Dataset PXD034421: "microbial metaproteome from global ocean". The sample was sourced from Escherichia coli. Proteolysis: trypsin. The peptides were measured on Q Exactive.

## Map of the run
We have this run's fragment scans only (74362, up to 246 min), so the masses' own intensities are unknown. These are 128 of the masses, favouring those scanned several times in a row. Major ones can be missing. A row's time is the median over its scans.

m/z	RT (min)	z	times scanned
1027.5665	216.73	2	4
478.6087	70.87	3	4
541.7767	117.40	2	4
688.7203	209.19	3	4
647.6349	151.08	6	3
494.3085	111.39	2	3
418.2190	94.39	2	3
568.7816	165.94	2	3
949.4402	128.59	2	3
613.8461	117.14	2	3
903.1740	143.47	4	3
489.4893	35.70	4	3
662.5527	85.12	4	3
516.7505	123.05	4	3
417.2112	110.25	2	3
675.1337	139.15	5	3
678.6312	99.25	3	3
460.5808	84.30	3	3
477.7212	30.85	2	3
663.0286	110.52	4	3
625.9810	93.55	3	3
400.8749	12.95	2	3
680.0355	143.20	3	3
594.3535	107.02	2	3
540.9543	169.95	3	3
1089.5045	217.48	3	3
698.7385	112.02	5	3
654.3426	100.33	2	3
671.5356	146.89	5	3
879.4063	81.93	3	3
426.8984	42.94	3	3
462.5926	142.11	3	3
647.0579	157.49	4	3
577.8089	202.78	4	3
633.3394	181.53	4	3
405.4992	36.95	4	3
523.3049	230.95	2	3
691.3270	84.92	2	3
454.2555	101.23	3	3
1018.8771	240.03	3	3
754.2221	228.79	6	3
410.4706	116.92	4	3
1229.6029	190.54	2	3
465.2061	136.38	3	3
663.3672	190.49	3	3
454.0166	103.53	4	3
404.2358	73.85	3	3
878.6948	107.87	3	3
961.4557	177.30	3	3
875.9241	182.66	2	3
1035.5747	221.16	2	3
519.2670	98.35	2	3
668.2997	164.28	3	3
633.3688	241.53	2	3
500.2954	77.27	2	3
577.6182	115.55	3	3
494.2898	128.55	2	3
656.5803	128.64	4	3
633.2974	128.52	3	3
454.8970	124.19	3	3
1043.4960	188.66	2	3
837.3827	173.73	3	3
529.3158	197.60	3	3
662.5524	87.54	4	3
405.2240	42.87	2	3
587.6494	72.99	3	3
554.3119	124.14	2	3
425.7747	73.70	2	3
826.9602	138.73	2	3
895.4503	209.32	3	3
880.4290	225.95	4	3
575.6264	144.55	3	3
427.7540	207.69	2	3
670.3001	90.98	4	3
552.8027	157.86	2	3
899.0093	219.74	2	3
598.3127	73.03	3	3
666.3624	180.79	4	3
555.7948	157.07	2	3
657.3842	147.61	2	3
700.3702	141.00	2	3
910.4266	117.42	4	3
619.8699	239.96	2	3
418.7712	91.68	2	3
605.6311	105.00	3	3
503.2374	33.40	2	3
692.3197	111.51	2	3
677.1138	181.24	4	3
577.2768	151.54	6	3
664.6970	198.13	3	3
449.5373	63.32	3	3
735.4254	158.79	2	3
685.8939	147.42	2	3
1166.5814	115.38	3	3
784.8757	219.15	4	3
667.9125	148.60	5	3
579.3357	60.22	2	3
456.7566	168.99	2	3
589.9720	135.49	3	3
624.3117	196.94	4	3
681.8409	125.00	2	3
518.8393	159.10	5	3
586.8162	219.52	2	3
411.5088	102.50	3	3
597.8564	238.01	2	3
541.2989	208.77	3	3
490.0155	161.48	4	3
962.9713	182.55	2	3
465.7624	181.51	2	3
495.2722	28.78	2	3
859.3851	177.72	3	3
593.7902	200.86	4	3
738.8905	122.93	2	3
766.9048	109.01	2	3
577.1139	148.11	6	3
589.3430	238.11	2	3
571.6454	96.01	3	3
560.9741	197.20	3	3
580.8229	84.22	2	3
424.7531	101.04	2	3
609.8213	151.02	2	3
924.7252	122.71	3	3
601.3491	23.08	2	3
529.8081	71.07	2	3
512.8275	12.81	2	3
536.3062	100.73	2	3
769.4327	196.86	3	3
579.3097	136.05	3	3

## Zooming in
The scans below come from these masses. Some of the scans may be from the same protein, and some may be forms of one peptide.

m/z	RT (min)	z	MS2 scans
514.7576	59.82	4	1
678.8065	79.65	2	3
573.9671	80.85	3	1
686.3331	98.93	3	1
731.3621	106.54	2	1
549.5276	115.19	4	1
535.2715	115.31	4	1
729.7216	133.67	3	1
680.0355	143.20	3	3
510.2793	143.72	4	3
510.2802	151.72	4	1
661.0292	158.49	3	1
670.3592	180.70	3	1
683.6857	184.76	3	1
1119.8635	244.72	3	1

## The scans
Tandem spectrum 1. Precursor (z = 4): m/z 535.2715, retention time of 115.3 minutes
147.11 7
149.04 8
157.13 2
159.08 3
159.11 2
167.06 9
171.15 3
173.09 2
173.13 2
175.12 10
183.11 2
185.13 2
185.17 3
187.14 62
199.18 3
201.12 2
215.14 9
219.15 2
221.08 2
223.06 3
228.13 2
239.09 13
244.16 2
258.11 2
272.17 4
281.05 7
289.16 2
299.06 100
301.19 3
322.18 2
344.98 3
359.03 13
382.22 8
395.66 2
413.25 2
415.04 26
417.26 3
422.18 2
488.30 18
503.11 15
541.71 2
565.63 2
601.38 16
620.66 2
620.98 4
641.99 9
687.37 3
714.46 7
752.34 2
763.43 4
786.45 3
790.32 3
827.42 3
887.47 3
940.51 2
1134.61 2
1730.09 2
Candidate: TLNDM[+15.9949]RQEYEQLIAKNR
ID confidence: almost certain
Competing matches: -
Matched peaks: 175.12 y1; 187.14 a2; 215.14 b2; 289.16 y2; 301.19 y5++; 413.25 y7-NH3++; 417.26 y3; 488.30 y4; 565.63 y13+++; 601.38 y5; 641.99 y15+++; 687.37 y11-H2O++; 714.46 y6; 1134.61 y9

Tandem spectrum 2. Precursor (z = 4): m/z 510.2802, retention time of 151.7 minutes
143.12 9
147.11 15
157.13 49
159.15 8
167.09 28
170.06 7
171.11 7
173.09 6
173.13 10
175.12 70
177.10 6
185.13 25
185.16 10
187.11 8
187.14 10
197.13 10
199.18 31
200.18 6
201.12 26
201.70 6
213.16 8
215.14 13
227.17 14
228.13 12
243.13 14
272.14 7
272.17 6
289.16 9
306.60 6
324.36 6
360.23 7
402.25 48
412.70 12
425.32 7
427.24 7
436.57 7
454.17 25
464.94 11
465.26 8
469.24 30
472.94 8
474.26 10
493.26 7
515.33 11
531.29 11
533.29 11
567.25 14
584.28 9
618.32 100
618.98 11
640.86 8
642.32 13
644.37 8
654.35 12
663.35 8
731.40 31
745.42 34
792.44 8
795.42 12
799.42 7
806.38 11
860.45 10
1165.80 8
Candidate: [+57.0215]-HGDSLKEIKIEISELNR
ID confidence: about even
Competing matches: H[+57.0215]GDSLKEIKIEISELNR [less likely]; HGD[+57.0215]SLKEIKIEISELNR [less likely]
Matched peaks (best match): 167.09 a1; 173.13 SL-CO internal; 175.12 y1; 201.12 SL internal; 215.14 EI-CO internal; 228.13 LN internal; 243.13 EI internal; 272.14 y2-NH3; 289.16 y2; 402.25 y3; 412.70 b7++; 436.57 b11+++; 454.17 b4; 469.24 b8++; 474.26 b12+++; 531.29 y4; 533.29 b9++; 567.25 b5; 618.32 y5; 654.35 b11++; 731.40 y6; 806.38 b7-H2O; 860.45 y7

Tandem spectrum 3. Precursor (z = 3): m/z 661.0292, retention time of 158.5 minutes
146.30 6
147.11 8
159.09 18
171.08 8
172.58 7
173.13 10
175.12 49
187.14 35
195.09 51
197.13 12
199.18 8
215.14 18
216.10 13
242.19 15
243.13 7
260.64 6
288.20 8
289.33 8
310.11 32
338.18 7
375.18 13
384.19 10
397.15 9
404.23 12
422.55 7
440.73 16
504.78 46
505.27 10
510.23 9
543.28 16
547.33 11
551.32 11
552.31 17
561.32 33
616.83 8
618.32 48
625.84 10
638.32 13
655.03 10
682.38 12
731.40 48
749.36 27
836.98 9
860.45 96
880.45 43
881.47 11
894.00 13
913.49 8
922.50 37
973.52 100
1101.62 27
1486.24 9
Candidate: HGDSLKEIKIEISELNR
ID confidence: almost certain
Competing matches: -
Matched peaks: 175.12 y1; 195.09 b2; 215.14 EI-CO internal; 242.19 LK internal; 243.13 EI internal; 310.11 b3; 375.18 b7-H2O++; 384.19 b7++; 397.15 b4; 440.73 b8++; 504.78 b9++; 510.23 b5; 551.32 y9++; 552.31 b10-H2O++; 561.32 b10++; 616.83 b11-H2O++; 618.32 y5; 625.84 b11++; 638.32 b6; 655.03 precursor-H2O+++; 682.38 b12++; 731.40 y6; 749.36 b7-H2O; 860.45 y7; 880.45 b8; 894.00 y15++; 913.49 y16-H2O++; 922.50 y16++; 973.52 y8; 1101.62 y9

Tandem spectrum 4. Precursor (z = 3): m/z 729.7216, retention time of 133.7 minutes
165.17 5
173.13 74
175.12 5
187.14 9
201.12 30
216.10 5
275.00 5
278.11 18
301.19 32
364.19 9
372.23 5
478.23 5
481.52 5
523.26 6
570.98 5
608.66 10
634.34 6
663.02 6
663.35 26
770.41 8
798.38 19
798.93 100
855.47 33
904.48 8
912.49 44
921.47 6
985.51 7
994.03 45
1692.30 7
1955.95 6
Candidate: SLYNLGGSKRISISTSGGSFR
ID confidence: highly likely
Competing matches: -
Matched peaks: 173.13 a2; 175.12 y1; 201.12 b2; 278.11 YN internal; 364.19 b3; 478.23 b4; 523.26 y5; 608.66 y18+++; 634.34 y12++; 663.02 y19+++; 770.41 y15++; 798.38 y8; 798.93 y16++; 855.47 y17++; 912.49 y18++; 985.51 y19-NH3++; 994.03 y19++

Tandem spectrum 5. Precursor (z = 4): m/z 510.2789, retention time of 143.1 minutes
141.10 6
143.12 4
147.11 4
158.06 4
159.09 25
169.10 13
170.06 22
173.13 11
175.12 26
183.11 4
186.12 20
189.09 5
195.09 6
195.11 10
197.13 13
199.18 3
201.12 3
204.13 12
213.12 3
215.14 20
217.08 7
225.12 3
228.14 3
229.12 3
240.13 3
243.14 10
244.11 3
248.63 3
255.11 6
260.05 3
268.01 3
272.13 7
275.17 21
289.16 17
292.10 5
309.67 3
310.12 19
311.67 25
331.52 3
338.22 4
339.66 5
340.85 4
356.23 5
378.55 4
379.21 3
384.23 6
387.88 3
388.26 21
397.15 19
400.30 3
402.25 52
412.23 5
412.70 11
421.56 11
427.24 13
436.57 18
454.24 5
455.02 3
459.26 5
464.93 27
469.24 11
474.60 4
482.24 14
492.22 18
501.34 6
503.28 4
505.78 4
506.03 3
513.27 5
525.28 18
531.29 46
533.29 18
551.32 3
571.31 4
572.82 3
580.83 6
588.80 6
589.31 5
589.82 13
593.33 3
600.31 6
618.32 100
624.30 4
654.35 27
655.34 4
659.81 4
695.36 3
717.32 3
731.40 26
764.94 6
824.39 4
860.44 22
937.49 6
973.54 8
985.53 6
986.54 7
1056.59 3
Compared with scan 3, the neutral mass is about 57.02 Da heavier. Shared peaks include that scan's b3, b4, y1, y5, y6, y7, y8 and y9++. Shifted by that mass, divided by the ion's charge: that scan's b7++ to 412.70, b8 to 937.49, b8++ to 469.24, b9++ to 533.29, b10++ to 589.82.
Candidate: HGDSLK[+57.0215]EIKIEISELNR
ID confidence: more likely than not
Competing matches: HGDSLKE[+57.0215]IKIEISELNR [less likely]
Matched peaks (best match): 173.13 SL-CO internal; 175.12 y1; 183.11 SL-H2O internal; 189.09 SE-CO internal; 195.09 b2; 201.12 SL internal; 215.14 EI-CO internal; 217.08 SE internal; 225.12 EI-H2O internal; 243.14 EI internal; 272.13 y2-NH3; 289.16 y2; 292.10 b3-H2O; 309.67 y5++; 310.12 b3; 339.66 b6-NH3++; 397.15 b4; 402.25 y3; 412.70 b7++; 436.57 b11+++; 469.24 b8++; 492.22 b5-H2O; 503.28 b13+++; 505.78 precursor-H2O++++; 506.03 precursor-NH3++++; 513.27 y4-H2O; 531.29 y4; 533.29 b9++; 551.32 y9++; 580.83 b10-H2O++; 589.82 b10++; 600.31 y5-H2O; 618.32 y5; 654.35 b11++; 731.40 y6; 764.94 y12++; 824.39 b7; 860.44 y7; 937.49 b8; 973.54 y8

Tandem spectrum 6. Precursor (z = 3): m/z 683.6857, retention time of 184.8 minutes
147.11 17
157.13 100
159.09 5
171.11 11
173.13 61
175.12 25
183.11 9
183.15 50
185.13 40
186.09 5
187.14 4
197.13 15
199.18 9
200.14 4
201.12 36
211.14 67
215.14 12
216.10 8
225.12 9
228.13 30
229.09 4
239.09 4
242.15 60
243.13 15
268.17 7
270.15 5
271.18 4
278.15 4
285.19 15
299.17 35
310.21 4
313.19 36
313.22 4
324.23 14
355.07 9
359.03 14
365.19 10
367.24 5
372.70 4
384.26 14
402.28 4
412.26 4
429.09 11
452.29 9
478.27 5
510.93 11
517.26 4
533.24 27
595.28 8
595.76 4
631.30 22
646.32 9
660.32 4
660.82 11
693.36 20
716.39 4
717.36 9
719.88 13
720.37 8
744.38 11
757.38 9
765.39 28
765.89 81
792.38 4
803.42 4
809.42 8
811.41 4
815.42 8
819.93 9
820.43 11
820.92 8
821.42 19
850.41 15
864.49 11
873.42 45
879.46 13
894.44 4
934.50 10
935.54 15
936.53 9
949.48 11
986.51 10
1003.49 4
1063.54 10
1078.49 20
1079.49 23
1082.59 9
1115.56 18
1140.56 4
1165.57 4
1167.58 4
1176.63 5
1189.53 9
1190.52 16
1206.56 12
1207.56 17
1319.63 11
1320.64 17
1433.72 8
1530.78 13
Candidate: RTMQNLEIELQSQLSMK
ID confidence: highly likely
Competing matches: -
Matched peaks: 147.11 y1; 278.15 y2; 365.19 y3; 372.70 b6++; 478.27 y4; 517.26 b4; 631.30 b5; 693.36 y6; 716.39 a6; 744.38 b6; 803.42 y7-H2O; 821.42 y7; 873.42 b7; 934.50 y8; 986.51 b8; 1063.54 y9; 1115.56 b9; 1176.63 y10

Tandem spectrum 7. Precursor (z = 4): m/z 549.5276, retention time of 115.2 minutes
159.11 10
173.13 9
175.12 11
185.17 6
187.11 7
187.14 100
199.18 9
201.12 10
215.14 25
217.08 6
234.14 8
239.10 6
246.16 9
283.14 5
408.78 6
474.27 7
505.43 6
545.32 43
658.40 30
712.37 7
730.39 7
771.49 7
Candidate: TLNDM[+15.9949]RQEYEQLIAK[+57.0215]NR
ID confidence: about even
Competing matches: -
Matched peaks: 175.12 y1; 187.14 a2; 215.14 b2; 474.27 y3; 545.32 y4; 658.40 y5; 771.49 y6

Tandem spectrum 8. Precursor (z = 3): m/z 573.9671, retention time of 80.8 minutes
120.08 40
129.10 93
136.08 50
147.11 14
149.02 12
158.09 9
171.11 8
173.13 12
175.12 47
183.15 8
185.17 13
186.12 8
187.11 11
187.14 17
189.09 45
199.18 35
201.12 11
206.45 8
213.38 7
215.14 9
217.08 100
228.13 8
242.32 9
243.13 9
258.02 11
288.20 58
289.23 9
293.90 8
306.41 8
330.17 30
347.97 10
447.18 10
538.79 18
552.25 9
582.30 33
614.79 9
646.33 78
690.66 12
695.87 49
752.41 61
Candidate: SELVQSSRSEVTELR
ID confidence: almost certain
Competing matches: -
Matched peaks: 158.09 y1-NH3; 173.13 VT-CO internal; 175.12 y1; 189.09 a2; 201.12 VT internal; 215.14 EL-CO internal; 217.08 b2; 228.13 VQ internal; 243.13 EL internal; 288.20 y2; 330.17 b3; 538.79 y9++; 582.30 y10++; 646.33 y11++; 695.87 y12++; 752.41 y13++

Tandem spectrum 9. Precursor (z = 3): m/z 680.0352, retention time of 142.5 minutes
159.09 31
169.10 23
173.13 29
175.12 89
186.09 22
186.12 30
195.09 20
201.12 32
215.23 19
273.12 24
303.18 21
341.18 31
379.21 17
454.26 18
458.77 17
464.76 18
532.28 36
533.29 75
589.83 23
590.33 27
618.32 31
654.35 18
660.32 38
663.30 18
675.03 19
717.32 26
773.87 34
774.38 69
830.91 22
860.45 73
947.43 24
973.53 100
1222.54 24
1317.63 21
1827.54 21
Candidate: HGDSLKEIK[+57.0215]IEISELNR
ID confidence: less likely
Competing matches: HGDSLK[+57.0215]EIKIEISELNR [less likely]
Matched peaks (best match): 175.12 y1; 195.09 b2; 533.29 b9++; 589.83 b10++; 590.33 b10++ isotope; 618.32 y5; 654.35 b11++; 860.45 y7; 973.53 y8

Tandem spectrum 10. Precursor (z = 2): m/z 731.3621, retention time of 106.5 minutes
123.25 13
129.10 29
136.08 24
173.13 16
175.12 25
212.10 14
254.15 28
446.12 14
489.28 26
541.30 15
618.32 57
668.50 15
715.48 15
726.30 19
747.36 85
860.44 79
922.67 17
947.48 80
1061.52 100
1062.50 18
Candidate: ASLENSLEETK[+27.9949]GR
ID confidence: highly likely
Competing matches: -
Matched peaks: 175.12 y1; 254.15 b3-H2O; 489.28 y4; 618.32 y5; 747.36 y6; 860.44 y7; 947.48 y8; 1061.52 y9

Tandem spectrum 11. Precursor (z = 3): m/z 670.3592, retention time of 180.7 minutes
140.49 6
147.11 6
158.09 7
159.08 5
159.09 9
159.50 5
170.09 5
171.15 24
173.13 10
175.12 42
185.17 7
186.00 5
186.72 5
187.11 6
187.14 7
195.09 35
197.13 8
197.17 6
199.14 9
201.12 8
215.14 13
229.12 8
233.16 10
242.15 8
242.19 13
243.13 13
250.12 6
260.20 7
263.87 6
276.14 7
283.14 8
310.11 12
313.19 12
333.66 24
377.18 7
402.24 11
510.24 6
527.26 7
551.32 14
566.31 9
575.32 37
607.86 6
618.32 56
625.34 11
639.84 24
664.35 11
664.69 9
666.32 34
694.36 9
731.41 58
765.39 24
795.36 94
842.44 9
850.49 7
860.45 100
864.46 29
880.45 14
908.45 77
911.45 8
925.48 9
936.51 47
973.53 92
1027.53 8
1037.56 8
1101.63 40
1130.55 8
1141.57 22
Against scan 3, the neutral mass is about 27.99 Da heavier. Shared peaks include that scan's b5, y1, y5, y6, y7, y8, y9 and y9++. Moved by the same mass, divided by the ion's charge: that scan's b6 to 666.32, b8 to 908.45, b10++ to 575.32, b11++ to 639.84, y16++ to 936.51.
Candidate: HGDSLK[+27.9949]EIKIEISELNR
ID confidence: highly likely
Competing matches: -
Matched peaks: 158.09 y1-NH3; 173.13 SL-CO internal; 175.12 y1; 195.09 b2; 201.12 SL internal; 215.14 EI-CO internal; 242.19 IK internal; 243.13 EI internal; 310.11 b3; 333.66 b6++; 402.24 y3; 510.24 b5; 551.32 y9++; 566.31 b10-H2O++; 575.32 b10++; 607.86 y10++; 618.32 y5; 639.84 b11++; 664.35 precursor-H2O+++; 664.69 precursor-NH3+++; 666.32 b6; 731.41 y6; 795.36 b7; 842.44 y7-H2O; 850.49 y14++; 860.45 y7; 880.45 a8; 908.45 b8; 936.51 y16++; 973.53 y8; 1101.63 y9

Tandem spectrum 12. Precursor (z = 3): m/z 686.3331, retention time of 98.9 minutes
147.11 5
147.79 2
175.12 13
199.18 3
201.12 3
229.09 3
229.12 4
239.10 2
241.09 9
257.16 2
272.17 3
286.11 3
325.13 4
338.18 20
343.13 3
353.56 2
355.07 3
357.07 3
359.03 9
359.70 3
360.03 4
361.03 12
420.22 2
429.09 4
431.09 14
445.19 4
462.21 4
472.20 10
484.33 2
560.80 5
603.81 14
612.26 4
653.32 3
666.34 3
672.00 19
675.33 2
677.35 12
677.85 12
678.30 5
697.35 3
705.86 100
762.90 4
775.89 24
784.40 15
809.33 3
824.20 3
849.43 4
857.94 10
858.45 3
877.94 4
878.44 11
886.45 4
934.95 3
Candidate: GGGGGGFR[+0.9840]GFSSGSAVVSGGSRR
ID confidence: about even
Competing matches: -
Matched peaks: 175.12 y1; 229.09 b4; 286.11 b5; 325.13 b6-H2O; 343.13 b6; 359.70 y7++; 472.20 b7-H2O; 603.81 y13++; 612.26 b15-NH3++; 677.35 y14++; 677.85 y14++ isotope; 697.35 y15-NH3++; 705.86 y15++; 775.89 y16-NH3++; 784.40 y16++; 849.43 y17-NH3++; 857.94 y17++; 877.94 y18-NH3++; 886.45 y18++; 934.95 y20-NH3++

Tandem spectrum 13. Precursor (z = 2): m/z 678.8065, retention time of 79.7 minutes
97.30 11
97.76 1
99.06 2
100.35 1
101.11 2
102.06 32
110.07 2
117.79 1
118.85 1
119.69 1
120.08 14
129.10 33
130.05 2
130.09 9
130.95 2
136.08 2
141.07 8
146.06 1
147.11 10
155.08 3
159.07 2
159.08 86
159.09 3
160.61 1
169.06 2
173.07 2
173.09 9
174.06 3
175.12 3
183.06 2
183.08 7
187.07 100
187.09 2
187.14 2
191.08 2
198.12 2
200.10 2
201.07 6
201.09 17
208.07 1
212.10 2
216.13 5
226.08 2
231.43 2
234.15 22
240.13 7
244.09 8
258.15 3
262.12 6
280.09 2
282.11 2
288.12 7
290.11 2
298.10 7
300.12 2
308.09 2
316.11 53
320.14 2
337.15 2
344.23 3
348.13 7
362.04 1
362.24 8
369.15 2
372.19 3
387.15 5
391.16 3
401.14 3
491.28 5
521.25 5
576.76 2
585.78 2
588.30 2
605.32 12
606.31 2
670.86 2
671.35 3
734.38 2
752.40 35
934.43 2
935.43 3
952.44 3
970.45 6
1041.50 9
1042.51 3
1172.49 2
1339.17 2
Candidate: DAEAW[+31.9898]FNEKSK
ID confidence: highly likely
Competing matches: -
Matched peaks: 101.11 Imm-K; 102.06 Imm-E; 120.08 Imm-F; 129.10 y1-H2O; 130.09 y1-NH3; 147.11 y1; 159.08 a2; 159.09 Imm-W; 169.06 b2-H2O; 173.09 AE-CO internal; 183.08 AE-H2O internal; 187.07 b2; 201.09 AE internal; 216.13 y2-H2O; 226.08 NE-H2O internal; 234.15 y2; 240.13 EK-H2O internal; 244.09 NE internal; 258.15 EK internal; 262.12 FN internal; 288.12 a3; 290.11 AW[+31.9898] internal; 298.10 b3-H2O; 316.11 b3; 344.23 y3-H2O; 362.24 y3; 372.19 NEK internal; 387.15 b4; 391.16 FNE internal; 491.28 y4; 521.25 y8++; 585.78 y9++; 588.30 y5-NH3; 605.32 y5; 734.38 y6-H2O; 752.40 y6; 952.44 y7-H2O; 1041.50 y8

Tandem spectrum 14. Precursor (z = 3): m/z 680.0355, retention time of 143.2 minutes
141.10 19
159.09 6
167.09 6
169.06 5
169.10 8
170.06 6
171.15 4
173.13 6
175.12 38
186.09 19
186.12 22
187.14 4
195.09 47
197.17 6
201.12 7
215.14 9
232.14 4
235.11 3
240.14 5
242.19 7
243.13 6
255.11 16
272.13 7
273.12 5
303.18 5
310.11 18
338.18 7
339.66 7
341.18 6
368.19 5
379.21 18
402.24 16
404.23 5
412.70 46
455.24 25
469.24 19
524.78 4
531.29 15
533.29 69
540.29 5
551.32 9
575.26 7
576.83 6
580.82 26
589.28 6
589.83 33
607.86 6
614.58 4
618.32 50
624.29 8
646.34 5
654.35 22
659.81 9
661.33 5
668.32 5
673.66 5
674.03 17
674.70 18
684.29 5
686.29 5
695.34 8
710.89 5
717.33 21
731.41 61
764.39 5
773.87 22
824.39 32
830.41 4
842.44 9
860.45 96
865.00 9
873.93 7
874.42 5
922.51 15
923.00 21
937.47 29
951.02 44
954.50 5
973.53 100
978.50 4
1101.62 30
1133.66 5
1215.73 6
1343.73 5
Compared with scan 3, the neutral mass is about 57.02 Da heavier. Recurring here: that scan's b3, y1, y5, y6, y7, y8, y9 and y9++. Moved by the same mass, divided by the ion's charge: scan 3's b6 to 695.34, b7++ to 412.70, b8 to 937.47, b8++ to 469.24, b9++ to 533.29.
Candidate: HGDSLK[+57.0215]EIKIEISELNR
ID confidence: more likely than not
Competing matches: -
Matched peaks: 167.09 a2; 173.13 SL-CO internal; 175.12 y1; 195.09 b2; 201.12 SL internal; 215.14 EI-CO internal; 242.19 IK internal; 243.13 EI internal; 272.13 y2-NH3; 310.11 b3; 339.66 b6-NH3++; 402.24 y3; 412.70 b7++; 469.24 b8++; 524.78 b9-NH3++; 531.29 y4; 533.29 b9++; 551.32 y9++; 580.82 b10-H2O++; 589.83 b10++; 607.86 y10++; 618.32 y5; 654.35 b11++; 674.03 precursor-H2O+++; 695.34 b6; 710.89 b12++; 731.41 y6; 824.39 b7; 842.44 y7-H2O; 860.45 y7; 865.00 y14++; 922.51 y15++; 937.47 b8; 951.02 y16++; 973.53 y8; 1101.62 y9

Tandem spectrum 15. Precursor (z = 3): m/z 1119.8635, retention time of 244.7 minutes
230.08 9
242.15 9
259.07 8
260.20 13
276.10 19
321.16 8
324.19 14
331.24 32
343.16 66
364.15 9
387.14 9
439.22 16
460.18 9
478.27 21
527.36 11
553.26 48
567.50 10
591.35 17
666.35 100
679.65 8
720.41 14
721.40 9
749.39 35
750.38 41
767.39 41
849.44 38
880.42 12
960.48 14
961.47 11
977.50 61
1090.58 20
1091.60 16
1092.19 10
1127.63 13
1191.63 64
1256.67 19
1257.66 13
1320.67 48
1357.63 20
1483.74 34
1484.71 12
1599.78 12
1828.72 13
Candidate: [-17.0265]-QVLDNLTMEKSDLEM[+15.9949]QYETLQEELM[+15.9949]ALK
ID confidence: almost certain
Competing matches: -
Matched peaks: 230.08 DN internal; 242.15 LQ internal; 260.20 y2; 276.10 M[+15.9949]Q internal; 324.19 b3; 331.24 y3; 343.16 LDN internal; 439.22 b4; 478.27 y4; 527.36 y5-CH4SO; 553.26 b5; 591.35 y5; 666.35 b6; 749.39 b7-H2O; 767.39 b7; 849.44 y7; 880.42 b8-H2O; 960.48 y8-NH3; 977.50 y8; 1090.58 y9; 1127.63 y10-CH4SO; 1191.63 y10; 1256.67 y11-CH4SO; 1320.67 y11; 1357.63 b12; 1483.74 y12; 1599.78 b14

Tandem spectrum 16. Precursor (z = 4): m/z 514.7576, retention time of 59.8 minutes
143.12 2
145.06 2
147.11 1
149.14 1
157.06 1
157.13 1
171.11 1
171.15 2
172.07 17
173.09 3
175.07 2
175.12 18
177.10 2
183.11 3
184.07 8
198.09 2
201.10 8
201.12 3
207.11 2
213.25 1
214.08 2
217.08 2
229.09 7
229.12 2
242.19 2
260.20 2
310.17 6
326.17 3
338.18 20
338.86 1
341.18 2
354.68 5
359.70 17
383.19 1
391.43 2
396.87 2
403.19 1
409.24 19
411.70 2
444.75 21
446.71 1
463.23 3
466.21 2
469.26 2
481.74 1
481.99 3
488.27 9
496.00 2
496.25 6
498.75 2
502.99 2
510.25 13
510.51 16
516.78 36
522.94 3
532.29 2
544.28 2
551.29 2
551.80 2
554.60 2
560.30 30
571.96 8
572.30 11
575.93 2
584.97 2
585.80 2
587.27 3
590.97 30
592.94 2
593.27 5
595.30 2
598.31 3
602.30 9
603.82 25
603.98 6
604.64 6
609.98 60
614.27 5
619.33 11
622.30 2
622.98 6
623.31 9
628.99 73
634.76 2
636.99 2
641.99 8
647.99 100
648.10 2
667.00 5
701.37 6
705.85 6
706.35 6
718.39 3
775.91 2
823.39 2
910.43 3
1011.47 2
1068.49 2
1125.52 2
Candidate: GGGGGGFRGFSSGSAVVSGGSRR
ID confidence: almost certain
Competing matches: -
Matched peaks: 143.12 AV-CO internal; 145.06 SG internal; 157.06 SS-H2O internal; 171.11 AV internal; 172.07 b3; 175.07 SS internal; 175.12 y1; 201.10 a4; 207.11 y6+++; 229.09 b4; 310.17 y6++; 359.70 y7++; 409.24 y8++; 444.75 y9++; 488.27 y10++; 510.25 precursor-H2O++++; 510.51 precursor-NH3++++; 516.78 y11++; 522.94 y16+++; 532.29 y5; 551.29 y12-H2O++; 560.30 y12++; 571.96 y17+++; 572.30 y17+++ isotope; 590.97 y18+++; 595.30 y13-NH3++; 602.30 y6-NH3; 603.82 y13++; 609.98 y19+++; 619.33 y6; 628.99 y20+++; 647.99 y21+++; 667.00 y22+++; 701.37 y7-NH3; 705.85 y15++; 706.35 y15++ isotope; 718.39 y7

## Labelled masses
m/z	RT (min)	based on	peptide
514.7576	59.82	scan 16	GGGGGGFRGFSSGSAVVSGGSRR
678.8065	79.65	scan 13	DAEAW[+31.9898]FNEKSK
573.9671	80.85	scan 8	SELVQSSRSEVTELR
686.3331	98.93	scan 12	GGGGGGFR[+0.9840]GFSSGSAVVSGGSRR (only a guess)
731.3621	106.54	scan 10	ASLENSLEETK[+27.9949]GR
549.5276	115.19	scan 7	TLNDM[+15.9949]RQEYEQLIAK[+57.0215]NR (only a guess)
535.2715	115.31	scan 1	TLNDM[+15.9949]RQEYEQLIAKNR
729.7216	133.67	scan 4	SLYNLGGSKRISISTSGGSFR
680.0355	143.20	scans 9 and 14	HGDSLK[+57.0215]EIKIEISELNR (uncertain)
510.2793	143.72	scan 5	HGDSLK[+57.0215]EIKIEISELNR (uncertain)
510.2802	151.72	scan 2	[+57.0215]-HGDSLKEIKIEISELNR (uncertain)
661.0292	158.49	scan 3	HGDSLKEIKIEISELNR
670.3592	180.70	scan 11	HGDSLK[+27.9949]EIKIEISELNR
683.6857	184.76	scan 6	RTMQNLEIELQSQLSMK
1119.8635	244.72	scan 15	[-17.0265]-QVLDNLTMEKSDLEM[+15.9949]QYETLQEELM[+15.9949]ALK